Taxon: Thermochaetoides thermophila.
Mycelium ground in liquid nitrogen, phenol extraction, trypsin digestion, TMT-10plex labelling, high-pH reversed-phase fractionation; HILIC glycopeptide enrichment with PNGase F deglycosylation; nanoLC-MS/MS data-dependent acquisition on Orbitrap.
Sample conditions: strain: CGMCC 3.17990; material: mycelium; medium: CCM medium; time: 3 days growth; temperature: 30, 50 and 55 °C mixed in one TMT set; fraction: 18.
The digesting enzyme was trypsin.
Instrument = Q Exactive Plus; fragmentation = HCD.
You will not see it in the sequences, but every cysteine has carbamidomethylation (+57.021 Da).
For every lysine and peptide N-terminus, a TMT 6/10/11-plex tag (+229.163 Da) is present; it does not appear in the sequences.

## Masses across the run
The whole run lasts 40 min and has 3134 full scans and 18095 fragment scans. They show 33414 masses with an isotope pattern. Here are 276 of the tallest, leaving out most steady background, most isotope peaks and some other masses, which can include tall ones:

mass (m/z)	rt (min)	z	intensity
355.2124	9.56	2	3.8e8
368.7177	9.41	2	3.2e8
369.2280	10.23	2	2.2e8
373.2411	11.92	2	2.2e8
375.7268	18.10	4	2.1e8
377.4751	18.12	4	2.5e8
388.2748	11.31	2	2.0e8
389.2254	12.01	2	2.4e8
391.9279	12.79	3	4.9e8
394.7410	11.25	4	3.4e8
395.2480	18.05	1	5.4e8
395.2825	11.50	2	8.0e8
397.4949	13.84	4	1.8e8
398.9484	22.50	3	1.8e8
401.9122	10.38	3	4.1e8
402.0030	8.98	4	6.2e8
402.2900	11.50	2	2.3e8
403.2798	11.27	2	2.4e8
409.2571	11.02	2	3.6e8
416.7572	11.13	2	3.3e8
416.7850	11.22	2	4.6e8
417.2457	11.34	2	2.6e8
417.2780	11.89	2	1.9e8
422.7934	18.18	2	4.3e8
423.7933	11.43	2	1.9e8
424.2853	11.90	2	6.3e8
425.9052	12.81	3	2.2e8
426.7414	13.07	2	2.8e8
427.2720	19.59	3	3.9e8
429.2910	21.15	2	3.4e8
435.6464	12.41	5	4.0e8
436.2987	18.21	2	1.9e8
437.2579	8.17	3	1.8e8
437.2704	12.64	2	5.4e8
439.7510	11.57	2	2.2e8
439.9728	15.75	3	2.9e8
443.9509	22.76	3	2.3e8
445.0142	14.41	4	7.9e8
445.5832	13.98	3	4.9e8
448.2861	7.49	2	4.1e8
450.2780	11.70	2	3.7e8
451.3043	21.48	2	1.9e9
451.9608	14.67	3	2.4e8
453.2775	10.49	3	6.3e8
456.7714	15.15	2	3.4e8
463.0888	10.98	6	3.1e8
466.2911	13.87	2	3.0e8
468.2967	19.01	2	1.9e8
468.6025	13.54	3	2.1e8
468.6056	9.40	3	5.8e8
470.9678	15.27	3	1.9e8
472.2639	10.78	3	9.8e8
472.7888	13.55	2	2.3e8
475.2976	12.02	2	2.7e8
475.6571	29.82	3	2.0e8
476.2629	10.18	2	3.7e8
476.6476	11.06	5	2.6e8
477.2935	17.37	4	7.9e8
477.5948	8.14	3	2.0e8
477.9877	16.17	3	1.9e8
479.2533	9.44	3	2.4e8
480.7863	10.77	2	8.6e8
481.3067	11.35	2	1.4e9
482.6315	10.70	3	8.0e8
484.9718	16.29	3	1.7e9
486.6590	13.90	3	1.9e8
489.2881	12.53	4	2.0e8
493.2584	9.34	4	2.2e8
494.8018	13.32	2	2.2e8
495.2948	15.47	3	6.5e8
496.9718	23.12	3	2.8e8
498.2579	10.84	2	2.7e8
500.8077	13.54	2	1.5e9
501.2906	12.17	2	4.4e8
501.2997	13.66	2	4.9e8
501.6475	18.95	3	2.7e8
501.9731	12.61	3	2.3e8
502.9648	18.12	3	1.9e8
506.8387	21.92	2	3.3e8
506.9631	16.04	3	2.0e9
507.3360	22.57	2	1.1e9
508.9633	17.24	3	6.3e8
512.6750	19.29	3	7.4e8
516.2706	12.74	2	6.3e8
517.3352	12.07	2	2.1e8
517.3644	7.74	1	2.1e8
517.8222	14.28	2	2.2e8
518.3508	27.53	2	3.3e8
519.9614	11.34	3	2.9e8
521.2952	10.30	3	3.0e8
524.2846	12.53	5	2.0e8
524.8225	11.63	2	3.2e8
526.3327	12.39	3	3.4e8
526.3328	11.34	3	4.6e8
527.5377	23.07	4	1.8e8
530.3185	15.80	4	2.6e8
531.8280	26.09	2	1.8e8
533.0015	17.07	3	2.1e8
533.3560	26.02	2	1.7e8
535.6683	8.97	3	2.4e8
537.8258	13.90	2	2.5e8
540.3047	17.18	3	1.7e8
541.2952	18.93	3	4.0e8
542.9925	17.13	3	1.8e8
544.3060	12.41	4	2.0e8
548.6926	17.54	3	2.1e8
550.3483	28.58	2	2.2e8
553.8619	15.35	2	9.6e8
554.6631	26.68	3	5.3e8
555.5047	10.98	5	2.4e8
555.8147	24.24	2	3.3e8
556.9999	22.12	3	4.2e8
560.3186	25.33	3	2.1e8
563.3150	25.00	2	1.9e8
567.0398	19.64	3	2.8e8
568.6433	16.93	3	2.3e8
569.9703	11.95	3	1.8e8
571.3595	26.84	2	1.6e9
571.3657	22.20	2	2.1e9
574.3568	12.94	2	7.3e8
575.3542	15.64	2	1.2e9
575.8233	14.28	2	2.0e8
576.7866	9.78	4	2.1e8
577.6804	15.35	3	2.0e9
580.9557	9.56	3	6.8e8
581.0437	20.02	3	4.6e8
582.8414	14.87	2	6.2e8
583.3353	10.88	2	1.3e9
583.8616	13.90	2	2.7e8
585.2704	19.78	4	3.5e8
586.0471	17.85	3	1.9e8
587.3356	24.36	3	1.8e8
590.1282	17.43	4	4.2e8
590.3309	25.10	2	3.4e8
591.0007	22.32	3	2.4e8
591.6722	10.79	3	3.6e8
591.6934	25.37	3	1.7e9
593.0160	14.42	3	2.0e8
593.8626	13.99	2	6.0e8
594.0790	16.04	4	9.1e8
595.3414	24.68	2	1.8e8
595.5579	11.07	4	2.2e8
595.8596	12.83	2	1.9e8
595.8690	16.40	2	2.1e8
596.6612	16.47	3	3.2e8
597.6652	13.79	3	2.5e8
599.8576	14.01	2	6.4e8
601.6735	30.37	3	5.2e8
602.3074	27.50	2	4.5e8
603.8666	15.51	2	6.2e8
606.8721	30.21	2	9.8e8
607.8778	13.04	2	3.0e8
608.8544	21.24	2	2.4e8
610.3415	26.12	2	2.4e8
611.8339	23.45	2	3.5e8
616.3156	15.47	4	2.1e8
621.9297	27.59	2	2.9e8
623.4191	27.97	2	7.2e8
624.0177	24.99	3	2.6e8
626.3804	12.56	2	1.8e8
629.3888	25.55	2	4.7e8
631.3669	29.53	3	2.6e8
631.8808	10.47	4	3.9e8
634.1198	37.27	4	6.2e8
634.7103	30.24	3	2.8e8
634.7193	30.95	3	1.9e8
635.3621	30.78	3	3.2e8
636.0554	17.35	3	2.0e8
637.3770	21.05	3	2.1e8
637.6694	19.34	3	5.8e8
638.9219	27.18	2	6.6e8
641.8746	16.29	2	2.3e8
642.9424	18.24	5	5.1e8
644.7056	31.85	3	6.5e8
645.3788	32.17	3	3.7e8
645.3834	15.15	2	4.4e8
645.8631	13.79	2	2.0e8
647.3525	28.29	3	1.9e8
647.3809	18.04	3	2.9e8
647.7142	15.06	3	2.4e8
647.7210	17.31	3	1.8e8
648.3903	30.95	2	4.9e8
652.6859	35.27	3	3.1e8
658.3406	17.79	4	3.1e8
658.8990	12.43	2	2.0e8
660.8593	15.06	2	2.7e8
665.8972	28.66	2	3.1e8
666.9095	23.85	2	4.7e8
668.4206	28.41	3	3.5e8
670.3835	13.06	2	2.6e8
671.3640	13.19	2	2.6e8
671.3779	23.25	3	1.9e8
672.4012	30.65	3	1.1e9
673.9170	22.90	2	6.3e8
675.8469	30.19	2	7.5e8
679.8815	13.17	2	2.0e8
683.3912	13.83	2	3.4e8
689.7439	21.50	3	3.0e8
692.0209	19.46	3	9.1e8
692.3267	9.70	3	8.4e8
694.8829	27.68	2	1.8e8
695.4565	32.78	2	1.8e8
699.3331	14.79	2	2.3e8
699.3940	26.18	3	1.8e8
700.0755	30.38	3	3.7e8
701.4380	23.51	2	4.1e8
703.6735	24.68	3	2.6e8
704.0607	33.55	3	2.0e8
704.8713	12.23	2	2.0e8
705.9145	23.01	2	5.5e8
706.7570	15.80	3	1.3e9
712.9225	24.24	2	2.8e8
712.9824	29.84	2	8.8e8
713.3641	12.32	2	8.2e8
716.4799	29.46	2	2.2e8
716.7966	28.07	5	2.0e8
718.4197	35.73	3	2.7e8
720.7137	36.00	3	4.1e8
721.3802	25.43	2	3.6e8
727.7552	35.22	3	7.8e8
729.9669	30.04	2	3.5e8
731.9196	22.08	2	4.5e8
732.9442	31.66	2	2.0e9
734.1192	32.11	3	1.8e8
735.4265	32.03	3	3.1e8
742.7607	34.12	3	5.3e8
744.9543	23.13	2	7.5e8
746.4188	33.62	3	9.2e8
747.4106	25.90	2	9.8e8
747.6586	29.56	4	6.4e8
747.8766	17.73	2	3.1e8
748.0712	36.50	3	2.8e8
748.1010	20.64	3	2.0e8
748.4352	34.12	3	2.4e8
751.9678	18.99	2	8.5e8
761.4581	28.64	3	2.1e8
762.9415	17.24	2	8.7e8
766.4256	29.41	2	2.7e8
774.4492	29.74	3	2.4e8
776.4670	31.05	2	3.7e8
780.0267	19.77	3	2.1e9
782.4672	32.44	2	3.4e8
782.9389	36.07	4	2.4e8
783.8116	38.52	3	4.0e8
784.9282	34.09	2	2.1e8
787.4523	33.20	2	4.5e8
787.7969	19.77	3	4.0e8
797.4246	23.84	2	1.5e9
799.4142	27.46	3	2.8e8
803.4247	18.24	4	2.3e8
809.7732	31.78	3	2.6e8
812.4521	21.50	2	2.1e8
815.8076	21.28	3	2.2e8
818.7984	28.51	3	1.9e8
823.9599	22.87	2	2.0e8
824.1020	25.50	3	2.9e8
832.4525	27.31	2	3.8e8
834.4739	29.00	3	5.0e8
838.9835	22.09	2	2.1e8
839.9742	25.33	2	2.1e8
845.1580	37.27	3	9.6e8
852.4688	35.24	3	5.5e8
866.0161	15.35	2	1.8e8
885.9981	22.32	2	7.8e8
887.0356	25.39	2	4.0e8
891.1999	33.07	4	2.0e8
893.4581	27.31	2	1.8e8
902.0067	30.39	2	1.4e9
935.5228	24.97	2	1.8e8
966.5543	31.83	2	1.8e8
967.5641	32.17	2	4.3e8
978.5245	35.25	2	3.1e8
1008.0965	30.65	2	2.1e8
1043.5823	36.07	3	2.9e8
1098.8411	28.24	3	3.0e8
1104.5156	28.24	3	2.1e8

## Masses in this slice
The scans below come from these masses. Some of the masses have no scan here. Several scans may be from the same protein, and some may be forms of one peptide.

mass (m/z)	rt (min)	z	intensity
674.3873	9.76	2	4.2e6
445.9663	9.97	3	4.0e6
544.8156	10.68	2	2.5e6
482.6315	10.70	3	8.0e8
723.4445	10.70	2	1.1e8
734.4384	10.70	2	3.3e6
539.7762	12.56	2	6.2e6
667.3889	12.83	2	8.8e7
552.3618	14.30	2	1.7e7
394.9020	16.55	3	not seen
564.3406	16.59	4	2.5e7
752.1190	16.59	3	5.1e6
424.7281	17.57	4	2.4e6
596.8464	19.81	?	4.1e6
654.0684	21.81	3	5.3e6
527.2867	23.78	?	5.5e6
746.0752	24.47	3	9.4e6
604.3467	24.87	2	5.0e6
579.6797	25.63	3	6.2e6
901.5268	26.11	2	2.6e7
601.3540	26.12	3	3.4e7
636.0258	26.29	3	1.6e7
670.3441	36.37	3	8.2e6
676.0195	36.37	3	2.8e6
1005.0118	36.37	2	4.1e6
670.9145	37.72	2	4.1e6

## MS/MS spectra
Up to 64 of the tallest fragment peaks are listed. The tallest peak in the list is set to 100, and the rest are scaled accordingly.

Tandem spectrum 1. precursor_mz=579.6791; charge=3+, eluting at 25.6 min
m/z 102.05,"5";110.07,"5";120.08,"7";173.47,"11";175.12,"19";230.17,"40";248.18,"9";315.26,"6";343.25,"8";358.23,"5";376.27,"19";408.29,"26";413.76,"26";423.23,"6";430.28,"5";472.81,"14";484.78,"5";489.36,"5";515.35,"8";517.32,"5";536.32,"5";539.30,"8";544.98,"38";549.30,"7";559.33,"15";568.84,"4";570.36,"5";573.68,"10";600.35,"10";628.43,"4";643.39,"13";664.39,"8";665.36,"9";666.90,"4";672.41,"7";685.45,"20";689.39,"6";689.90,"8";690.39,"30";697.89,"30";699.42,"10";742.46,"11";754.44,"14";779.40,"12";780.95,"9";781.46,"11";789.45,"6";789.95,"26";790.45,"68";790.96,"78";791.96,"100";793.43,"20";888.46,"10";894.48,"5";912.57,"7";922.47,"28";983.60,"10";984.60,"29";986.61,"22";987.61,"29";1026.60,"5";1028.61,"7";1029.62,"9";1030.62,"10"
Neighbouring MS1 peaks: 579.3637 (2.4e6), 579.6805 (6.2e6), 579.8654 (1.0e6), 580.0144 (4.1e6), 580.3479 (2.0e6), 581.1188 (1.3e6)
Ranking: {"ISSFEELGLRK": 0.99}
Source protein: RNA helicase (CTHT_0052410, G0SDN5, Chaetomium thermophilum)
Identified fragments:
102.05 → imm(E)
120.08 → imm(F)
230.17 → cleaved tag
315.26 → a1
343.25 → b1
376.27 → y1
408.29 → y5^2
430.28 → b2
472.81 → y6^2
515.35 → y2-NH3
517.32 → b3
573.68 → p-H2O^3
628.43 → y3-NH3
664.39 → b4
685.45 → y4-NH3
697.89 → y10^2
793.43 → b5
894.48 → a6
922.47 → b6

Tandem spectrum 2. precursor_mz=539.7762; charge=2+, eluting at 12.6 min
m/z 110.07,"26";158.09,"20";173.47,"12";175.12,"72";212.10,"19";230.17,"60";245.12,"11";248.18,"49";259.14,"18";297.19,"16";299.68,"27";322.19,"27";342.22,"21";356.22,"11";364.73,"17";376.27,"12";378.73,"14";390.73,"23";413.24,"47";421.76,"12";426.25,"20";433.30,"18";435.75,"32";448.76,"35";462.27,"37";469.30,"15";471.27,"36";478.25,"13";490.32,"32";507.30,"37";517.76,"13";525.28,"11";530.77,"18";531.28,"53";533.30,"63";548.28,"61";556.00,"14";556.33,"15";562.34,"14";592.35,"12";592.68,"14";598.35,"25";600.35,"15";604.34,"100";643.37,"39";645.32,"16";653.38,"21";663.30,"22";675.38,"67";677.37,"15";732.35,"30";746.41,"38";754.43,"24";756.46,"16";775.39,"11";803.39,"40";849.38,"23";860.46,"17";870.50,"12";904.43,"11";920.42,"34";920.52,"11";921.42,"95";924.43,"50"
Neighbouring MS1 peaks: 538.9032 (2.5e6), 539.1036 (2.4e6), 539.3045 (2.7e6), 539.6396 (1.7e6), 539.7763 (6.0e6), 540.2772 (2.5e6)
Ranking: {"WDNSATR": 0.99}
Source protein: Cinnamyl-alcohol dehydrogenase-like protein (CTHT_0001570, G0RZ36, Chaetomium thermophilum)
Identified fragments:
158.09 → y1-NH3
175.12 → y1
230.17 → cleaved tag
259.14 → y2-NH3
530.77 → p-H2O^2
531.28 → b2
548.28 → y5
645.32 → b3
663.30 → y6
732.35 → b4
775.39 → a5
803.39 → b5
904.43 → b6

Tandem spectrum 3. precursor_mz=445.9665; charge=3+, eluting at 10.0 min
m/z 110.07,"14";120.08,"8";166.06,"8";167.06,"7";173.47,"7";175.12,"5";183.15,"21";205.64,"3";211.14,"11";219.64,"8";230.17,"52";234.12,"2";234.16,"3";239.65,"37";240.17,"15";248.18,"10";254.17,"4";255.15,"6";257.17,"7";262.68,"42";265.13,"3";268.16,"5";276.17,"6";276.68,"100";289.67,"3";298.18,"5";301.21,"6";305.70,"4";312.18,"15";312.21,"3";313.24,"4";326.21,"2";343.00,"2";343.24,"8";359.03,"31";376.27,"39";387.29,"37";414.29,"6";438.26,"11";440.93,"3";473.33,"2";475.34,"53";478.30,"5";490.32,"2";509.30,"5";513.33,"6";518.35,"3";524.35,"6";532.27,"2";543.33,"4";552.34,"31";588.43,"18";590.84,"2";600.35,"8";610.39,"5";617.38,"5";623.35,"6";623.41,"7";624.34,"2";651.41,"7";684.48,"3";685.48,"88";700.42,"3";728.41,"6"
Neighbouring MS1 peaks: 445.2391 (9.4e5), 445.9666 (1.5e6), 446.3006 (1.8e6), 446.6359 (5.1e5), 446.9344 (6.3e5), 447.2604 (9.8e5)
Ranking: no peptide assigned

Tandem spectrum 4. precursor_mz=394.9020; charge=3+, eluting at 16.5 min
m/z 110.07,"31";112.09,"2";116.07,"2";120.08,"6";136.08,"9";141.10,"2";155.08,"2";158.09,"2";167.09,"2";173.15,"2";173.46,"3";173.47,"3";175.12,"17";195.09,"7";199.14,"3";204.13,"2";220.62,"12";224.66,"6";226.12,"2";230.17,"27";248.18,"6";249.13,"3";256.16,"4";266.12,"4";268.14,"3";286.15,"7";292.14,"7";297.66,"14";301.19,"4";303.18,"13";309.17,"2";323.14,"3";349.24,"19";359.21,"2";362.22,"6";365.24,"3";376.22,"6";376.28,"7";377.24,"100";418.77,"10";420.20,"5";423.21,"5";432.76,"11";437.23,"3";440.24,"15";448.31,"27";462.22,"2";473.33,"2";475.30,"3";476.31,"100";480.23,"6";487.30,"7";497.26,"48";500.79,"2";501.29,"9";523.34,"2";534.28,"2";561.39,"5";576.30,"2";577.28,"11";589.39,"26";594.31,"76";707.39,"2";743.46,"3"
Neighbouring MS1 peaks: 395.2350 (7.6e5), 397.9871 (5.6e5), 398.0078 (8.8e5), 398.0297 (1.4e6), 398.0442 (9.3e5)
Ranking: {"FVLPGHQR": 0.99}
Source protein: Mediator of RNA polymerase II transcription subunit 14 (CTHT_0057660, G0SCL5, Chaetomium thermophilum)
Identified fragments:
110.07 → imm(H)
112.09 → imm(R-NH3)
120.08 → imm(F)
155.08 → internal PG
158.09 → y1-NH3
167.09 → internal GH-CO
175.12 → y1
195.09 → internal GH
220.62 → y3^2
230.17 → cleaved tag
249.13 → y4^2
266.12 → internal HQ
286.15 → y2-NH3
292.14 → internal PGH
297.66 → y5^2
303.18 → y2
323.14 → internal GHQ
349.24 → a1
377.24 → b1
420.20 → internal PGHQ
423.21 → y3-NH3
440.24 → y3
448.31 → a2
476.31 → b2
480.23 → y4-NH3
497.26 → y4
561.39 → a3
577.28 → y5-NH3
589.39 → b3
594.31 → y5
707.39 → y6
743.46 → b5

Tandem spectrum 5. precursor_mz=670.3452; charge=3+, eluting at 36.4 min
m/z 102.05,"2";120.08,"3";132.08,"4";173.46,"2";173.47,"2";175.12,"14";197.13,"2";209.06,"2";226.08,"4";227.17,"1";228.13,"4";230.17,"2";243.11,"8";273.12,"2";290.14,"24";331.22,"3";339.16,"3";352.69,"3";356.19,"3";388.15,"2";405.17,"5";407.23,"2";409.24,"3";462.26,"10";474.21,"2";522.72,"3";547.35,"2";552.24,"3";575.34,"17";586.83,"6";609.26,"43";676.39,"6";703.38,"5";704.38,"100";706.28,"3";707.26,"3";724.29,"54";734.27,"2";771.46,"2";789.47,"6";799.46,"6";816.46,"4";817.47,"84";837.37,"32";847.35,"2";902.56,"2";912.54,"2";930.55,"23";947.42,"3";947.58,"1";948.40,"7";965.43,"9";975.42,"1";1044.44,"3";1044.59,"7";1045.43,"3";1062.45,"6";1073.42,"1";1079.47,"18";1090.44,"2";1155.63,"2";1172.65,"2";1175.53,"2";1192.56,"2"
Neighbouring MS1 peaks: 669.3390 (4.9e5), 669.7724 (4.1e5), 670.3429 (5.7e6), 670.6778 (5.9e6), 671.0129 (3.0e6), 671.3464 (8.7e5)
Ranking: {"TMLELLNQLDGFDDR": 0.99}
Source protein: 26S proteasome regulatory subunit 4 homolog (CTHT_0068820, G0SH60, Chaetomium thermophilum)
Identified fragments:
102.05 → imm(E)
120.08 → imm(F)
175.12 → y1
227.17 → internal LL
228.13 → internal LN
230.17 → cleaved tag
243.11 → internal NQ
273.12 → y2-NH3
290.14 → y2
331.22 → b1
356.19 → internal LNQ
388.15 → y3-NH3
405.17 → y3
462.26 → b2
474.21 → y8-H2O^2
547.35 → a3
552.24 → y4
575.34 → b3
609.26 → y5
676.39 → a4
704.38 → b4
706.28 → y6-H2O
707.26 → y6-NH3
724.29 → y6
789.47 → a5
799.46 → b5-H2O
817.47 → b5
837.37 → y7
902.56 → a6
912.54 → b6-H2O
930.55 → b6
947.42 → y8-H2O
948.40 → y8-NH3
965.43 → y8
1044.59 → b7
1062.45 → y9-NH3
1079.47 → y9
1155.63 → b8-NH3
1172.65 → b8
1175.53 → y10-NH3
1192.56 → y10

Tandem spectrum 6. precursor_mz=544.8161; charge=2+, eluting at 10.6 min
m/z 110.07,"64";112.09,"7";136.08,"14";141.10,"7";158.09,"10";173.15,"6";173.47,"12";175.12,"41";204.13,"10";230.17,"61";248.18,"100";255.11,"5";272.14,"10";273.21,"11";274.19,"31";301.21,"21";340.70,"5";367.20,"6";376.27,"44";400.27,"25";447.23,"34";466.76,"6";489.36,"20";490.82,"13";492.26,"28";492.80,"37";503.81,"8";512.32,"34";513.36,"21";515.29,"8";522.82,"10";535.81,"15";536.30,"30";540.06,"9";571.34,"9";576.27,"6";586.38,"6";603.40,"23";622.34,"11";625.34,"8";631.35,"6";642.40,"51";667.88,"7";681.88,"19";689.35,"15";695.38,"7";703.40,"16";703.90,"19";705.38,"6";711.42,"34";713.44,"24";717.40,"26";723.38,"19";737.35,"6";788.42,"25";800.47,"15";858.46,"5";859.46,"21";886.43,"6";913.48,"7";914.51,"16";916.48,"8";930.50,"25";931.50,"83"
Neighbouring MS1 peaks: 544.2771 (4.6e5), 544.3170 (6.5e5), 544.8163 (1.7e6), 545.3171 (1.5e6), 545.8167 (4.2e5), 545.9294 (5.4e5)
Ranking: {"AVIEASNR": 0.99}
Source protein: Iron-sulfur cluster biogenesis chaperone, mitochondrial (CTHT_0033740, G0S5V3, Chaetomium thermophilum)
Identified fragments:
112.09 → imm(R-NH3)
158.09 → y1-NH3
175.12 → y1
230.17 → cleaved tag
272.14 → y2-NH3
273.21 → a1
301.21 → b1
400.27 → b2
447.23 → y4
513.36 → b3
535.81 → p-H2O^2
536.30 → p-NH3^2
576.27 → y5
642.40 → b4
689.35 → y6
713.44 → b5
788.42 → y7
800.47 → b6
914.51 → b7

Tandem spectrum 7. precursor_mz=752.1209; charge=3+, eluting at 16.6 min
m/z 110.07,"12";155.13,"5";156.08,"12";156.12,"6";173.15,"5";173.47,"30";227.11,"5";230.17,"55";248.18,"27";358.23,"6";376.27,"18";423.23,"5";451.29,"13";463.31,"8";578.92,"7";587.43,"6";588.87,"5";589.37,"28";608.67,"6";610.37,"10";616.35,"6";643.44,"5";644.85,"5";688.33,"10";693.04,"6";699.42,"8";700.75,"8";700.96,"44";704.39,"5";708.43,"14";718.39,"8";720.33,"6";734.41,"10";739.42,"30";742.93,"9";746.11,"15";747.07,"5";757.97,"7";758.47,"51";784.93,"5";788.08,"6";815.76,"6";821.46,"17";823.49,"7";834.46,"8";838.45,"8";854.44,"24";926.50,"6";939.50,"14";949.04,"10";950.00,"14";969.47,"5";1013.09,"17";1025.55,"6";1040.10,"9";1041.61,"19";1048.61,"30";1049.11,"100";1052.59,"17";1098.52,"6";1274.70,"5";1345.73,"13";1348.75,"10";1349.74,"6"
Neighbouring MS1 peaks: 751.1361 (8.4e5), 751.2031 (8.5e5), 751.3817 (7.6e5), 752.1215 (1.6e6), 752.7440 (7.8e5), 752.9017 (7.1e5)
Ranking: {"KVLKEDDEFSK": 0.99}
Source protein: Initiation factor 2 beta-like protein (CTHT_0051270, G0SDC3, Chaetomium thermophilum)
Identified fragments:
230.17 → cleaved tag
376.27 → y1
463.31 → y2
578.92 → b4^2
587.43 → b1
610.37 → y3
643.44 → b5^2
700.96 → b6^2
739.42 → y4
746.11 → p-H2O^3
758.47 → b7^2
784.93 → y9^2
834.46 → y10^2
854.44 → y5
969.47 → y6
1098.52 → y7

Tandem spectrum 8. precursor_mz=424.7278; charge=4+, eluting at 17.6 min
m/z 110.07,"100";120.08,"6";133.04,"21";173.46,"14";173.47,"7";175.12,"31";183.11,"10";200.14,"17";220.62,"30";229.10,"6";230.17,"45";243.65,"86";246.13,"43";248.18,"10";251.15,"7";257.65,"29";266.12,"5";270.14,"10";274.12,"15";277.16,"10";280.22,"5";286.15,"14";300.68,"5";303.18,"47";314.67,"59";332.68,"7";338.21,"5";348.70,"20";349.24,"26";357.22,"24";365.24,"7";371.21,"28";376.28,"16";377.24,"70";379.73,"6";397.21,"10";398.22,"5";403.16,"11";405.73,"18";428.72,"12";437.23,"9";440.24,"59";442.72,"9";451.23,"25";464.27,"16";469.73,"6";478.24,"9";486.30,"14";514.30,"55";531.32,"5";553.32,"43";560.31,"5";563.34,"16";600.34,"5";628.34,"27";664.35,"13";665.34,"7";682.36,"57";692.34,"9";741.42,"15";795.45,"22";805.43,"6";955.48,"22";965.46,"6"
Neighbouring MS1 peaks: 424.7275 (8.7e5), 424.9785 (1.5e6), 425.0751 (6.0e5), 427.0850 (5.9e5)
Ranking: {"FHNICIELHQR": 0.99}
Source protein: Putative GTPase activating protein (CTHT_0046140, G0S9J8, Chaetomium thermophilum)
Identified fragments:
110.07 → imm(H)
120.08 → imm(F)
133.04 → imm(C(cam))
175.12 → y1
220.62 → y3^2
230.17 → cleaved tag
246.13 → internal IC-CO
251.15 → internal LH
257.65 → b2^2
266.12 → internal HQ
274.12 → internal IC
277.16 → y4^2
286.15 → y2-NH3
303.18 → y2
314.67 → b3^2
332.68 → y5-H2O^2
349.24 → a1
371.21 → b4^2
377.24 → b1
398.22 → y6^2
403.16 → internal CIE
440.24 → y3
442.72 → b5-NH3^2
451.23 → b5^2
469.73 → y7-NH3^2
478.24 → y7^2
486.30 → a2
514.30 → b2
553.32 → y4
600.34 → a3
628.34 → b3
664.35 → y5-H2O
665.34 → y5-NH3
682.36 → y5
741.42 → b4
795.45 → y6
955.48 → y7

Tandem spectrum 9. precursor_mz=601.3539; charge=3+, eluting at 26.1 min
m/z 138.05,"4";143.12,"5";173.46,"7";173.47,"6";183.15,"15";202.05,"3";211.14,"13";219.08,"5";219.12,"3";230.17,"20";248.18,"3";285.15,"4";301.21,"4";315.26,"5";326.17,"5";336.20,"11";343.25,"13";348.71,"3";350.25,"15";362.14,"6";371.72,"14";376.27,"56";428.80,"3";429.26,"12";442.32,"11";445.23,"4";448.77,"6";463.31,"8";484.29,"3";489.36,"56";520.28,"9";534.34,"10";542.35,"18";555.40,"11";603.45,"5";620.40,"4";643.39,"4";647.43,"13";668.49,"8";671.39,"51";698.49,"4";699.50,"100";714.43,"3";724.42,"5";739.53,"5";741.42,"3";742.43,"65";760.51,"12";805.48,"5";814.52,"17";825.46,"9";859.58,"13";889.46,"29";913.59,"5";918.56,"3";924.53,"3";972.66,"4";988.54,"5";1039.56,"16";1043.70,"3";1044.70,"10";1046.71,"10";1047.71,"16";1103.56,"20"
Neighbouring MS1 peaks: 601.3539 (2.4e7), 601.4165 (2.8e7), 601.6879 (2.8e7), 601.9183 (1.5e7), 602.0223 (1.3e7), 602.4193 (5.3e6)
Ranking: {"AQLEAM(+15.99)VDPLIK": 0.99}
Source protein: Iron-sulfur cluster biogenesis chaperone, mitochondrial (CTHT_0033740, G0S5V3, Chaetomium thermophilum)
Identified fragments:
183.15 → internal PL-CO
211.14 → internal PL
219.08 → internal AM(+15.99)
230.17 → cleaved tag
301.21 → b1
326.17 → internal DPL
350.25 → y4^2
362.14 → internal M(+15.99)VD
376.27 → y1
429.26 → b2
489.36 → y2
542.35 → b3
643.39 → a4
671.39 → b4
699.50 → y4
714.43 → a5
724.42 → b5-H2O
742.43 → b5
814.52 → y5
825.46 → b6-CH4SO
889.46 → b6
913.59 → y6
924.53 → b7-CH4SO
988.54 → b7
1039.56 → b8-CH4SO
1103.56 → b8
Probably co-isolated: LVILASK, charge 2, m/z 601.42; its peaks: b2 442.32, y2 463.31, y3 534.34, b3 555.40, y4 647.43, b4 668.49, b5 739.53, y5 760.51, y6 859.58

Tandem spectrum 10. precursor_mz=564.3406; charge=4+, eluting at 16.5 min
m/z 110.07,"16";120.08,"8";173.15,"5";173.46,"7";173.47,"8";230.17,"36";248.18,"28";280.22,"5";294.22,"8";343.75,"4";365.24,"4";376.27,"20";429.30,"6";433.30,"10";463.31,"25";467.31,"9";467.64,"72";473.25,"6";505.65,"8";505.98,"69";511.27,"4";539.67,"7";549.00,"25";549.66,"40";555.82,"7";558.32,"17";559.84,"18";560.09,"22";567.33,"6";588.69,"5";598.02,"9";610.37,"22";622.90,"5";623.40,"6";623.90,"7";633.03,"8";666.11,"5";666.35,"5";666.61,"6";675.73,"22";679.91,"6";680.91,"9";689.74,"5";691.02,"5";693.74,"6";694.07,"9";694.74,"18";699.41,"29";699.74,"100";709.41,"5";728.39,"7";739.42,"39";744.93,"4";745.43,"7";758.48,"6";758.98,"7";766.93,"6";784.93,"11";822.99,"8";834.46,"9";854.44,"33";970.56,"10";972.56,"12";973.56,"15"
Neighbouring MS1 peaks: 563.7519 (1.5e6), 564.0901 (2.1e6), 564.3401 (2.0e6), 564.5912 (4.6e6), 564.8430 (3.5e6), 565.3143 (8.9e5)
The same neutral mass as scan 7, in a different charge state and at about the same time. Shared peaks include scan 7's y1, y2, y3, y4, y5, y9^2 and y10^2.
Ranking: {"KVLKEDDEFSK": 0.99}
Source protein: Initiation factor 2 beta-like protein (CTHT_0051270, G0SDC3, Chaetomium thermophilum)
Identified fragments:
120.08 → imm(F)
230.17 → cleaved tag
294.22 → b1^2
343.75 → b2^2
376.27 → y1
429.30 → b5^3
463.31 → y2
467.64 → b6^3
505.98 → b7^3
549.00 → b8^3
559.84 → p-H2O^4
560.09 → p-NH3^4
598.02 → b9^3
610.37 → y3
728.39 → y8^2
739.42 → y4
784.93 → y9^2
822.99 → b8^2
834.46 → y10^2
854.44 → y5

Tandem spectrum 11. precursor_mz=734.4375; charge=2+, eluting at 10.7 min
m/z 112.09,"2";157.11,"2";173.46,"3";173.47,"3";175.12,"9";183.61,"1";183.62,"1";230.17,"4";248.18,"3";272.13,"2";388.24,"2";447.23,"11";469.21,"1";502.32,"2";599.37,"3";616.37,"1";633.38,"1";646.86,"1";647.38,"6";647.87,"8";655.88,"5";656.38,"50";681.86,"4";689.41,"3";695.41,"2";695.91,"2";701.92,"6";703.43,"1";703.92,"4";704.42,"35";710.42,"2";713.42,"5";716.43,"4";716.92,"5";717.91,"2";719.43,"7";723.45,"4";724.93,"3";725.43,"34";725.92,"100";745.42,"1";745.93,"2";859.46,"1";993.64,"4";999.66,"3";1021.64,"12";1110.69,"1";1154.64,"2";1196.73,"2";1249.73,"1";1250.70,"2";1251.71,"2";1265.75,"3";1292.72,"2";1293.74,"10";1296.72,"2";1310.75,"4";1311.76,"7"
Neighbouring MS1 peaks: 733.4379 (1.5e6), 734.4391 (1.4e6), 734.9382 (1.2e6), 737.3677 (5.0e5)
Ranking: no confident match

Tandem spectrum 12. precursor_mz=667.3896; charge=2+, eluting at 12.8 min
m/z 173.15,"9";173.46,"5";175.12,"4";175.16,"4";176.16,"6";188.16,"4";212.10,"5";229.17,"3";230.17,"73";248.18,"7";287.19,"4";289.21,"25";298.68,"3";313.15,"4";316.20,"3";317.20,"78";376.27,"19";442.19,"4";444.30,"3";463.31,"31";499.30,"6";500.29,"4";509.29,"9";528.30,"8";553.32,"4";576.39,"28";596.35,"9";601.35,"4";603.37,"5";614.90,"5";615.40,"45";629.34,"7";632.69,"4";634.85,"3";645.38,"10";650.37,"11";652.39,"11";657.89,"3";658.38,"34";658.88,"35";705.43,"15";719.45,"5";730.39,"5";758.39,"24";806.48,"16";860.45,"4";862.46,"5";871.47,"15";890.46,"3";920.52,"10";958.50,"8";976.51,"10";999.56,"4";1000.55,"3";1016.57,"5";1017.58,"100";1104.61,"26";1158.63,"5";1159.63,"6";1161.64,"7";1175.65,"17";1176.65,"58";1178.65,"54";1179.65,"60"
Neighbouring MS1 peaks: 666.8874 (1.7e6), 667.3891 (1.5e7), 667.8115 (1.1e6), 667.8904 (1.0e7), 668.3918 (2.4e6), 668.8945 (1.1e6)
Ranking: {"SPNTELSK": 0.99}
Source protein: Initiation factor 2 beta-like protein (CTHT_0051270, G0SDC3, Chaetomium thermophilum)
Identified fragments:
212.10 → internal PN
230.17 → cleaved tag
289.21 → a1
313.15 → internal PNT
317.20 → b1
376.27 → y1
442.19 → internal PNTE
463.31 → y2
500.29 → y7-H2O^2
509.29 → y7^2
528.30 → b3
576.39 → y3
601.35 → a4
629.34 → b4
658.38 → p-H2O^2
658.88 → p-NH3^2
705.43 → y4
730.39 → a5
758.39 → b5
806.48 → y5
871.47 → b6
920.52 → y6
958.50 → b7
999.56 → y7-H2O
1000.55 → y7-NH3
1017.58 → y7

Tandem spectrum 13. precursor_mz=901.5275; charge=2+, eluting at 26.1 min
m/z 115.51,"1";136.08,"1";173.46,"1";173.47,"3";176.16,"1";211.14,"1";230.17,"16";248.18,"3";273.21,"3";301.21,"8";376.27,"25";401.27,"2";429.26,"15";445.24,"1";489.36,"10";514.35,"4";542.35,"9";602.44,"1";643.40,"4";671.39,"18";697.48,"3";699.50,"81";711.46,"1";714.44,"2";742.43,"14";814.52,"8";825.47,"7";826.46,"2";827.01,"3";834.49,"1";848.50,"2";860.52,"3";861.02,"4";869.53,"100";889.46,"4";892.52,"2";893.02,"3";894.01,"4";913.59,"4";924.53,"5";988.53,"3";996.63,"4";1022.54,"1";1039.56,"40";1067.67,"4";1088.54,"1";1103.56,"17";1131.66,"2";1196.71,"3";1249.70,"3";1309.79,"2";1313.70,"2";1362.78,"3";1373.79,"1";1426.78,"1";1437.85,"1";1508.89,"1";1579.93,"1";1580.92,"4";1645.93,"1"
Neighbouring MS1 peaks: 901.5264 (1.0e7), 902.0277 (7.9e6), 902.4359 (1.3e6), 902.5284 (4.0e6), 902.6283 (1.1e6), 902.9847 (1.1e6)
The same neutral mass as scan 9, at another charge and at about the same time. Recurring here: that scan's b6, b7, b8, y1, y2, y4, y5 and y6.
Ranking: {"AQLEAM(+15.99)VDPLIK": 0.99}
Source protein: Iron-sulfur cluster biogenesis chaperone, mitochondrial (CTHT_0033740, G0S5V3, Chaetomium thermophilum)
Identified fragments:
211.14 → internal PL
230.17 → cleaved tag
273.21 → a1
301.21 → b1
376.27 → y1
401.27 → a2
429.26 → b2
489.36 → y2
514.35 → a3
542.35 → b3
602.44 → y3
643.40 → a4
671.39 → b4
699.50 → y4
714.44 → a5
742.43 → b5
814.52 → y5
825.47 → b6-CH4SO
869.53 → p-CH4SO^2
889.46 → b6
892.52 → p-H2O^2
893.02 → p-H2O^2+i
913.59 → y6
924.53 → b7-CH4SO
988.53 → b7
996.63 → y7-CH4SO
1039.56 → b8-CH4SO
1067.67 → y8-CH4SO
1103.56 → b8
1131.66 → y8
1196.71 → y9-CH4SO
1249.70 → b10-CH4SO
1309.79 → y10-CH4SO
1313.70 → b10
1362.78 → b11-CH4SO
1373.79 → y10
1426.78 → b11
1437.85 → y11-CH4SO

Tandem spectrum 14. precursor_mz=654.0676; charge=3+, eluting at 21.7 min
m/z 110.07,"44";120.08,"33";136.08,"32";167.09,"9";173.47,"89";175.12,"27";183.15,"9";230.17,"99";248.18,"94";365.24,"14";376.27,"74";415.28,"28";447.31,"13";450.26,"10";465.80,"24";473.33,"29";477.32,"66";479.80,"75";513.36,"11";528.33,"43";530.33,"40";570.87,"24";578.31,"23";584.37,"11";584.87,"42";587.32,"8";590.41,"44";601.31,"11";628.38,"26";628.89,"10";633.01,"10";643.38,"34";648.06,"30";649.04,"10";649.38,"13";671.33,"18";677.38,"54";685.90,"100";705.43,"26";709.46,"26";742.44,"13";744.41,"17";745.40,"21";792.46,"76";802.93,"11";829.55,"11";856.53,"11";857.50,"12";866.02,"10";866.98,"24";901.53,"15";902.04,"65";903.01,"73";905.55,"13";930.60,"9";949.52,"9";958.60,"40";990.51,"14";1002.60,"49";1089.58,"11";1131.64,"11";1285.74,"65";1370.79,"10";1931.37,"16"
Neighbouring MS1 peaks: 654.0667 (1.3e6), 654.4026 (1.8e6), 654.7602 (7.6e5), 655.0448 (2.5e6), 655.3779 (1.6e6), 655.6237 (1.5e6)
Ranking: {"KLEEPLSDITK": 0.99}
Source protein: Mediator of RNA polymerase II transcription subunit 14 (CTHT_0057660, G0SCL5, Chaetomium thermophilum)
Identified fragments:
230.17 → cleaved tag
376.27 → y1
415.28 → b3^2
477.32 → y2
479.80 → b4^2
528.33 → b5^2
584.87 → b6^2
590.41 → y3
628.38 → b7^2
648.06 → p-H2O^3
677.38 → b8-NH3^2
685.90 → b8^2
705.43 → y4
742.44 → b9^2
792.46 → y5
829.55 → b3
905.55 → y6
930.60 → a4
958.60 → b4
1002.60 → y7
1131.64 → y8
1370.79 → b8

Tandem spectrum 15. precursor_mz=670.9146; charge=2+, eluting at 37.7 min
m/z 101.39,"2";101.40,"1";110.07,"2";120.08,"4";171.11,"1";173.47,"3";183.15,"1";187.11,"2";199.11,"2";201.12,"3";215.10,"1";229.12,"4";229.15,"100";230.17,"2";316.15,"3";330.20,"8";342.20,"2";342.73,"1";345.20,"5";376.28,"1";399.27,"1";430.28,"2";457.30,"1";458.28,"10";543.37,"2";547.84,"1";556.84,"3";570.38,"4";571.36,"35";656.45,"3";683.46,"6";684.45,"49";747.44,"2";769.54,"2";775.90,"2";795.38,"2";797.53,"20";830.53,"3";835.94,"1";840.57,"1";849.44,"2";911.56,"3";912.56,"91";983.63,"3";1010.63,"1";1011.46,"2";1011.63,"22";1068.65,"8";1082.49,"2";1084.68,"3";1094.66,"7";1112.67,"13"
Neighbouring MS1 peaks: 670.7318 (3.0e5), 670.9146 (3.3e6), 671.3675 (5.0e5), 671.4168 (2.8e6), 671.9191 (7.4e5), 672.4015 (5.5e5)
Ranking: {"DLLLLDVTPL": 0.99}
Source protein: Iron-sulfur cluster biogenesis chaperone, mitochondrial (CTHT_0033740, G0S5V3, Chaetomium thermophilum)
Identified fragments:
171.11 → internal TP-CO
187.11 → internal DV-CO
199.11 → internal TP
201.12 → internal VT
215.10 → internal DV
229.12 → internal LD
229.15 → y2
230.17 → cleaved tag
316.15 → internal DVT
330.20 → y3
342.20 → internal LLD
345.20 → b1
430.28 → a2
458.28 → b2
543.37 → a3
571.36 → b3
656.45 → a4
684.45 → b4
769.54 → a5
797.53 → b5
912.56 → b6
983.63 → a7
1011.63 → b7
1084.68 → a8
1094.66 → b8-H2O
1112.67 → b8

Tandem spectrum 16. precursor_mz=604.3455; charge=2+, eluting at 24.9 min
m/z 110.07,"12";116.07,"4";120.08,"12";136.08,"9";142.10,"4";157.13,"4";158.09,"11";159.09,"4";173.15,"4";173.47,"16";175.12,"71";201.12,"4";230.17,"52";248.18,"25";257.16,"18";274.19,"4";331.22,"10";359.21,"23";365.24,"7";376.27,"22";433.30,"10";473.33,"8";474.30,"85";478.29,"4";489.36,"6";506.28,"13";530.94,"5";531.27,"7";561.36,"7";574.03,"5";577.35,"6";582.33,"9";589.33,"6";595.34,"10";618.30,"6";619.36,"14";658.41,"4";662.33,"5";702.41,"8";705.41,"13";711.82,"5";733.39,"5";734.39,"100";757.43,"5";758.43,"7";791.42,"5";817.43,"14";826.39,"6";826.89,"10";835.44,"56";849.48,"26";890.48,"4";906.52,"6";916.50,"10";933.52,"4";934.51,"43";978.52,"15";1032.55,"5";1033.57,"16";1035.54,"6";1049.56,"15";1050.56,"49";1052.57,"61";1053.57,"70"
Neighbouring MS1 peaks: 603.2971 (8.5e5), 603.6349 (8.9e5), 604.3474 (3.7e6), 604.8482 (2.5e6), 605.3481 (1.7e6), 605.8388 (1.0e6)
Ranking: {"EFLDTVVR": 0.99}
Source protein: Uncharacterized protein (CTHT_0012200, G0S135, Chaetomium thermophilum)
Identified fragments:
120.08 → imm(F)
158.09 → y1-NH3
175.12 → y1
201.12 → internal TV
230.17 → cleaved tag
257.16 → y2-NH3
274.19 → y2
331.22 → a1
359.21 → b1
474.30 → y4
478.29 → a2
506.28 → b2
589.33 → y5
595.34 → p-H2O^2
619.36 → b3
702.41 → y6
734.39 → b4
817.43 → b5-H2O
835.44 → b5
849.48 → y7
906.52 → a6
916.50 → b6-H2O
934.51 → b6
1033.57 → b7

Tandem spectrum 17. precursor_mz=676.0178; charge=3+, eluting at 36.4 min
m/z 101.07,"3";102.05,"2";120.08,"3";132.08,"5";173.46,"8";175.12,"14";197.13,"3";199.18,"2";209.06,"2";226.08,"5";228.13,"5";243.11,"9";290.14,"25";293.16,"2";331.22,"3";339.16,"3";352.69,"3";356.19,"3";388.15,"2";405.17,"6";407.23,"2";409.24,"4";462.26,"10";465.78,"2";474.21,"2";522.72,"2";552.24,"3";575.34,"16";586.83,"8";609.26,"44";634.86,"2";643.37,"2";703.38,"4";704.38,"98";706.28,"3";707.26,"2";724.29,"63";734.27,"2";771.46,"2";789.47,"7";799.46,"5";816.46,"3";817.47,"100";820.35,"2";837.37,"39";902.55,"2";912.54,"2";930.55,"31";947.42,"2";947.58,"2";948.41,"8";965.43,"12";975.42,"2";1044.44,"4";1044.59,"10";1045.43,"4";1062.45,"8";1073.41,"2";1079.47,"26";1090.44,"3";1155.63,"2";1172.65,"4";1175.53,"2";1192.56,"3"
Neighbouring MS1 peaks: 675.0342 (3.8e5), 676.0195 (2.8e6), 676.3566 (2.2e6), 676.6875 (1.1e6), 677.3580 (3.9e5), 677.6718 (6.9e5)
Ranking: {"TM(+15.99)LELLNQLDGFDDR via the M+1 peak": 0.90}
Source protein: 26S proteasome regulatory subunit 4 homolog (CTHT_0068820, G0SH60, Chaetomium thermophilum)
Identified fragments:
101.07 → imm(Q)
102.05 → imm(E)
120.08 → imm(F)
175.12 → y1
228.13 → internal LN
243.11 → internal NQ
290.14 → y2
331.22 → b1
356.19 → internal LNQ
388.15 → y3-NH3
405.17 → y3
474.21 → y8-H2O^2
552.24 → y4
609.26 → y5
706.28 → y6-H2O
707.26 → y6-NH3
724.29 → y6
837.37 → y7
947.42 → y8-H2O
948.41 → y8-NH3
965.43 → y8
1062.45 → y9-NH3
1079.47 → y9
1175.53 → y10-NH3
1192.56 → y10

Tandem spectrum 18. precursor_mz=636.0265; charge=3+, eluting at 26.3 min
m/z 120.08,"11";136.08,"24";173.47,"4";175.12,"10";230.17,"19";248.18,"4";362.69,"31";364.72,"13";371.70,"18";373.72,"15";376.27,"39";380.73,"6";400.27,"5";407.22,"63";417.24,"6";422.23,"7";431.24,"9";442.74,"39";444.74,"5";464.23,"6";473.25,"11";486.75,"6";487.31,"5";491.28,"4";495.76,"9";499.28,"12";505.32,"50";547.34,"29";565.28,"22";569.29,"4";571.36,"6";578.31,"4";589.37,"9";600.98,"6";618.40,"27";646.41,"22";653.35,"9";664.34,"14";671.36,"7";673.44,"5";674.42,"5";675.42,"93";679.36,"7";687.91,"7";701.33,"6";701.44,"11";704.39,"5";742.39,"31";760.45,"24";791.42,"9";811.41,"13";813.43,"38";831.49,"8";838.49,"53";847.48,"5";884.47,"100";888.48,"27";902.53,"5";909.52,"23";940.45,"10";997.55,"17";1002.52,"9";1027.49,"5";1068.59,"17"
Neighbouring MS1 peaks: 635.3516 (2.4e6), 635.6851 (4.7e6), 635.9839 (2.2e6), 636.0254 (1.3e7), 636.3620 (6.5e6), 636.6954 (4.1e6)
Ranking: {"NEPTAAALAYGLEK": 0.99}
Source protein: Iron-sulfur cluster biogenesis chaperone, mitochondrial (CTHT_0033740, G0S5V3, Chaetomium thermophilum)
Identified fragments:
136.08 → imm(Y)
230.17 → cleaved tag
376.27 → y1
473.25 → b2
487.31 → y2-H2O
505.32 → y2
618.40 → y3
653.35 → b4-H2O
671.36 → b4
675.42 → y4
742.39 → b5
813.43 → b6
838.49 → y5
884.47 → b7
909.52 → y6
997.55 → b8
1068.59 → b9

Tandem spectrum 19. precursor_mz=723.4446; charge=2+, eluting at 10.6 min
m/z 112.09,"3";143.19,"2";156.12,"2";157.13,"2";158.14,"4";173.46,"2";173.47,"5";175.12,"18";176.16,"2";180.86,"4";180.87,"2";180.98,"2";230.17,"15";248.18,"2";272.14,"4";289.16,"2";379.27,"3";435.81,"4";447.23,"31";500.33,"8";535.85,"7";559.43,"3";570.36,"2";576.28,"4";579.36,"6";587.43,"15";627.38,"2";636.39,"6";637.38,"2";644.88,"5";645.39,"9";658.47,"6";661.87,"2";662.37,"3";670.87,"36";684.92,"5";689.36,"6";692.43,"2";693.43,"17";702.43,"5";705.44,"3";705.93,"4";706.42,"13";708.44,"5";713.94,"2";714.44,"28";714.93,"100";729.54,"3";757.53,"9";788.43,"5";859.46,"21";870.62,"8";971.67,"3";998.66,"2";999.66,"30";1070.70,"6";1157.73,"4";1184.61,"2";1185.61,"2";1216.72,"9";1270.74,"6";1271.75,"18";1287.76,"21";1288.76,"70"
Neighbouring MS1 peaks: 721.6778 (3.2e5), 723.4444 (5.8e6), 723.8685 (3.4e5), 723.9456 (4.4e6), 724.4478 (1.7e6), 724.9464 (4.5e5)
Compared with scan 6, this peptide measures about 357.26 Da heavier. The peaks in common include that scan's y1, y4, y5, y6 and y7. Shifted by that mass: that scan's b1 to 658.47 (b2 here), b2 to 757.53 (b3 here), b3 to 870.62 (b4 here), b4 to 999.66 (b5 here), b5 to 1070.70 (b6 here).
Ranking: {"KAVIEASNR": 0.99}
Source protein: Iron-sulfur cluster biogenesis chaperone, mitochondrial (CTHT_0033740, G0S5V3, Chaetomium thermophilum)
Identified fragments:
112.09 → imm(R-NH3)
175.12 → y1
230.17 → cleaved tag
272.14 → y2-NH3
289.16 → y2
435.81 → b4^2
447.23 → y4
500.33 → b5^2
535.85 → b6^2
559.43 → a1
570.36 → b7-H2O^2
576.28 → y5
579.36 → b7^2
587.43 → b1
627.38 → b8-H2O^2
636.39 → b8^2
658.47 → b2
689.36 → y6
714.44 → p-H2O^2
714.93 → p-NH3^2
729.54 → a3
757.53 → b3
788.43 → y7
859.46 → y8
870.62 → b4
971.67 → a5
999.66 → b5
1070.70 → b6
1157.73 → b7

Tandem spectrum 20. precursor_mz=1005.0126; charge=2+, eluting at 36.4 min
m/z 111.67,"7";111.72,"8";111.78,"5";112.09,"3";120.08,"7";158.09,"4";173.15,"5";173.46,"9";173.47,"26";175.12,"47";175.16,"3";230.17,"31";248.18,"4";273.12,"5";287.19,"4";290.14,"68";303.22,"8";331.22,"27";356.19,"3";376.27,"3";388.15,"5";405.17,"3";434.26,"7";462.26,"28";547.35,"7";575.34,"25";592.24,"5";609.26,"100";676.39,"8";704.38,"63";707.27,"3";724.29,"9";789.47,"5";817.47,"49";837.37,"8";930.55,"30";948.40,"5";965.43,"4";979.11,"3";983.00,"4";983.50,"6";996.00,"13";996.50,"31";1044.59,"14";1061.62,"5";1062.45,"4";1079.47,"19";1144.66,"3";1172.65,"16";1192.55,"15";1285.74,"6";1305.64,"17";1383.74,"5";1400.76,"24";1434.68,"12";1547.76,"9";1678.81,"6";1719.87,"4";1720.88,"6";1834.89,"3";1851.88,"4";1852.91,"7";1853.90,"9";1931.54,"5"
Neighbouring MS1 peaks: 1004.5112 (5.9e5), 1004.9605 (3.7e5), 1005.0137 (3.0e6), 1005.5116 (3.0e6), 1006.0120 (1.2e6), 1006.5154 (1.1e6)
Same neutral mass as scan 5, at another charge and at about the same time. Recurring here: that scan's y2, y3, y5, y6, y7, y8, y9 and y10.
Ranking: {"TMLELLNQLDGFDDR": 0.99}
Source protein: 26S proteasome regulatory subunit 4 homolog (CTHT_0068820, G0SH60, Chaetomium thermophilum)
Identified fragments:
112.09 → imm(R-NH3)
120.08 → imm(F)
158.09 → y1-NH3
175.12 → y1
230.17 → cleaved tag
273.12 → y2-NH3
290.14 → y2
303.22 → a1
331.22 → b1
356.19 → internal LNQ
388.15 → y3-NH3
405.17 → y3
434.26 → a2
462.26 → b2
547.35 → a3
575.34 → b3
592.24 → y5-NH3
609.26 → y5
676.39 → a4
704.38 → b4
707.27 → y6-NH3
724.29 → y6
789.47 → a5
817.47 → b5
837.37 → y7
930.55 → b6
948.40 → y8-NH3
965.43 → y8
996.00 → p-H2O^2
996.50 → p-NH3^2
1044.59 → b7
1062.45 → y9-NH3
1079.47 → y9
1144.66 → a8
1172.65 → b8
1192.55 → y10
1285.74 → b9
1305.64 → y11
1383.74 → b10-NH3
1400.76 → b10
1434.68 → y12
1547.76 → y13
1678.81 → y14
1719.87 → b13
1720.88 → b13+i
1834.89 → b14

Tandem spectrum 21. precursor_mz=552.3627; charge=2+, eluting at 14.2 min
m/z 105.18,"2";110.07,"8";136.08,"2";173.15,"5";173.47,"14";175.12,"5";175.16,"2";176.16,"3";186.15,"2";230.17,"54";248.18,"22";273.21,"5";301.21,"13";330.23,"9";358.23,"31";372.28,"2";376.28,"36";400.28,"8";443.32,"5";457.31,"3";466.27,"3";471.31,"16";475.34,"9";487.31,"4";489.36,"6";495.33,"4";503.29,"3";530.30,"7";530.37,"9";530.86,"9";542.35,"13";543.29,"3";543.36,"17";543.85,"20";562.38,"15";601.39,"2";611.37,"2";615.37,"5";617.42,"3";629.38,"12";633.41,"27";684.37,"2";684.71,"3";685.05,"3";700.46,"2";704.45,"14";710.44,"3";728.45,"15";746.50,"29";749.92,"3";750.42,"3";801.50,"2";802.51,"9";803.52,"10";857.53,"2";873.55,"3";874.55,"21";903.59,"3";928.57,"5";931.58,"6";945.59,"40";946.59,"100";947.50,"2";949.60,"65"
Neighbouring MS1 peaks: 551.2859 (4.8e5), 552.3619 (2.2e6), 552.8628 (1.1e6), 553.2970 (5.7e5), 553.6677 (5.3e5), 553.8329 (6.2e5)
Ranking: {"AGLASVK": 0.35, "AGLSAVK": 0.20}
The order of two neighbouring residues is in doubt.
Identified fragments, assuming the first:
230.17 → cleaved tag
273.21 → a1
301.21 → b1
330.23 → a2
358.23 → b2
376.28 → y1
443.32 → a3
471.31 → b3
475.34 → y2
542.35 → b4
543.36 → p-H2O^2
543.85 → p-NH3^2
562.38 → y3
601.39 → a5
611.37 → b5-H2O
629.38 → b5
633.41 → y4
700.46 → a6
710.44 → b6-H2O
728.45 → b6
746.50 → y5
803.52 → y6

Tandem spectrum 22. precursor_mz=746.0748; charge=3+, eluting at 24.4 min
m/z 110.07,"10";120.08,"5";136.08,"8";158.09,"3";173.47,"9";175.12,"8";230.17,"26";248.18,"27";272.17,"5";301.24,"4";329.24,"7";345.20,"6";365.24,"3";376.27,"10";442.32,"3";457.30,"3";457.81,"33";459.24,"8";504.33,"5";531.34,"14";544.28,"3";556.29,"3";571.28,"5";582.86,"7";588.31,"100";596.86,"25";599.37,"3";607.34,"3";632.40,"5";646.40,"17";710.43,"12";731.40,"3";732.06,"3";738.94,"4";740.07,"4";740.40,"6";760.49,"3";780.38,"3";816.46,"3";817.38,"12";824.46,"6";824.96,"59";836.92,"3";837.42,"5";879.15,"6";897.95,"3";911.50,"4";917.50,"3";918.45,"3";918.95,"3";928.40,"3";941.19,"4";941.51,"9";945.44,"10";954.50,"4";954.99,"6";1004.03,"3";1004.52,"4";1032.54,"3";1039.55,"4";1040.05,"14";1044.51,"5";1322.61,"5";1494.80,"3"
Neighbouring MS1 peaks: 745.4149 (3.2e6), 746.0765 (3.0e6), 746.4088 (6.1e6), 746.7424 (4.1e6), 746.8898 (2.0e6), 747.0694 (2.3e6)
Ranking: {"VIKDFMVQGGDPTGTGR": 0.99}
Source protein: Peptidyl-prolyl cis-trans isomerase (CTHT_0014950, G0S1V3, Chaetomium thermophilum)
Identified fragments:
120.08 → imm(F)
158.09 → y1-NH3
175.12 → y1
230.17 → cleaved tag
301.24 → a1
329.24 → b1
442.32 → b2
457.81 → b4^2
531.34 → b5^2
571.28 → y6-NH3
588.31 → y6
596.86 → b6^2
646.40 → b7^2
710.43 → b8^2
738.94 → b9^2
740.07 → p-H2O^3
740.40 → p-NH3^3
817.38 → y9
824.96 → b11^2
897.95 → y15^2
945.44 → y10
954.50 → y16^2
954.99 → y16^2+i
1044.51 → y11
1322.61 → y13

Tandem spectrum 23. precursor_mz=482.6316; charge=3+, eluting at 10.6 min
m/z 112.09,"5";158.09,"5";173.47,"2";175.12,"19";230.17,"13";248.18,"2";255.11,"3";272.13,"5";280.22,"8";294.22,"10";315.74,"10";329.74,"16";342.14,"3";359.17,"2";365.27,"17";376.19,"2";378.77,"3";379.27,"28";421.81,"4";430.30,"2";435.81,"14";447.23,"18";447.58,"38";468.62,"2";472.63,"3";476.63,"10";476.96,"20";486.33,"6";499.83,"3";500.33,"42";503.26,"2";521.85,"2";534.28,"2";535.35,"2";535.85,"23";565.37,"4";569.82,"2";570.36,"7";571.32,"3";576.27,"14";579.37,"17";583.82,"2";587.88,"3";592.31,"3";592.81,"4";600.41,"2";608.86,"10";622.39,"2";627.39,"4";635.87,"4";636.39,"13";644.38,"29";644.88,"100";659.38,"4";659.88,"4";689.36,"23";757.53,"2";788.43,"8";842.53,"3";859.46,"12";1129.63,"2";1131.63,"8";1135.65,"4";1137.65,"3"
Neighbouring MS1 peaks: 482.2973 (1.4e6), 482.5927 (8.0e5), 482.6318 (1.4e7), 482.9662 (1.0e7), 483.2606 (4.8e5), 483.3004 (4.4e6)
The same neutral mass as scan 19, at another charge and at about the same time. Recurring here: that scan's b7^2, b8^2, y1, y4, y5, y6, y7 and y8.
Ranking: {"KAVIEASNR": 0.99}
Source protein: Iron-sulfur cluster biogenesis chaperone, mitochondrial (CTHT_0033740, G0S5V3, Chaetomium thermophilum)
Identified fragments:
112.09 → imm(R-NH3)
158.09 → y1-NH3
175.12 → y1
230.17 → cleaved tag
272.13 → y2-NH3
294.22 → b1^2
329.74 → b2^2
359.17 → y3-NH3
376.19 → y3
379.27 → b3^2
435.81 → b4^2
447.23 → y4
476.63 → p-H2O^3
476.96 → p-NH3^3
500.33 → b5^2
535.85 → b6^2
570.36 → b7-H2O^2
576.27 → y5
579.37 → b7^2
627.39 → b8-H2O^2
636.39 → b8^2
689.36 → y6
757.53 → b3
788.43 → y7
859.46 → y8

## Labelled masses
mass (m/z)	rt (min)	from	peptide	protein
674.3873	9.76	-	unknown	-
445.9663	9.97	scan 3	unknown	-
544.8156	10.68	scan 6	AVIEASNR	Iron-sulfur cluster biogenesis chaperone, mitochondrial (G0S5V3)
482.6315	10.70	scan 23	KAVIEASNR	Iron-sulfur cluster biogenesis chaperone, mitochondrial (G0S5V3)
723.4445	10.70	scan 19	KAVIEASNR	Iron-sulfur cluster biogenesis chaperone, mitochondrial (G0S5V3)
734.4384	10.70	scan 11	unknown	-
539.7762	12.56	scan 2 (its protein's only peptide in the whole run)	WDNSATR	Cinnamyl-alcohol dehydrogenase-like protein (G0RZ36) (rests on one peptide)
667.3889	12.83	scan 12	SPNTELSK	Initiation factor 2 beta-like protein (G0SDC3)
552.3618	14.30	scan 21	AGLASVK (only a guess)	-
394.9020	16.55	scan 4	FVLPGHQR	Mediator of RNA polymerase II transcription subunit 14 (G0SCL5)
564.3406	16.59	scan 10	KVLKEDDEFSK	Initiation factor 2 beta-like protein (G0SDC3)
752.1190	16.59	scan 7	KVLKEDDEFSK	Initiation factor 2 beta-like protein (G0SDC3)
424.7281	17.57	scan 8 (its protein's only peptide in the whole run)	FHNICIELHQR	Putative GTPase activating protein (G0S9J8) (rests on one peptide)
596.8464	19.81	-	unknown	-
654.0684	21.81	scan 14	KLEEPLSDITK	Mediator of RNA polymerase II transcription subunit 14 (G0SCL5)
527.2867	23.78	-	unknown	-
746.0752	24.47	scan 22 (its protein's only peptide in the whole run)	VIKDFMVQGGDPTGTGR	Peptidyl-prolyl cis-trans isomerase (G0S1V3) (rests on one peptide)
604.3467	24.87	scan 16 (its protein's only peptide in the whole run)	EFLDTVVR	Uncharacterized protein (G0S135) (rests on one peptide)
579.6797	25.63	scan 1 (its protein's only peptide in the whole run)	ISSFEELGLRK	RNA helicase (G0SDN5) (rests on one peptide)
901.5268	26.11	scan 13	AQLEAM(+15.99)VDPLIK	Iron-sulfur cluster biogenesis chaperone, mitochondrial (G0S5V3)
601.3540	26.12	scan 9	AQLEAM(+15.99)VDPLIK	Iron-sulfur cluster biogenesis chaperone, mitochondrial (G0S5V3)
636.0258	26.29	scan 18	NEPTAAALAYGLEK	Iron-sulfur cluster biogenesis chaperone, mitochondrial (G0S5V3)
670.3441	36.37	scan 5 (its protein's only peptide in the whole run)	TMLELLNQLDGFDDR	26S proteasome regulatory subunit 4 homolog (G0SH60) (rests on one peptide)
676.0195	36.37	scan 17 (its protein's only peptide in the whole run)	TM(+15.99)LELLNQLDGFDDR via the M+1 peak	26S proteasome regulatory subunit 4 homolog (G0SH60) (rests on one peptide)
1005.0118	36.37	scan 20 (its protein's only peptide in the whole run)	TMLELLNQLDGFDDR	26S proteasome regulatory subunit 4 homolog (G0SH60) (rests on one peptide)
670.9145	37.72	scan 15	DLLLLDVTPL	Iron-sulfur cluster biogenesis chaperone, mitochondrial (G0S5V3)

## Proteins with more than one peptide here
- Scans 4 and 14: 2 peptides of Mediator of RNA polymerase II transcription subunit 14 (CTHT_0057660, G0SCL5, Chaetomium thermophilum). These scans cover residues 32-42 and 939-946 of its 1168 residues.
- Scans 6, 9, 13, 15, 18, 19 and 23: 5 peptides of Iron-sulfur cluster biogenesis chaperone, mitochondrial (CTHT_0033740, G0S5V3, Chaetomium thermophilum). These scans cover residues 209-222, 337-348, 422-431 and 564-572 of its 663 residues.
- Scans 7, 10 and 12: 2 peptides of Initiation factor 2 beta-like protein (CTHT_0051270, G0SDC3, Chaetomium thermophilum). These scans cover residues 135-145 and 298-305 of its 343 residues.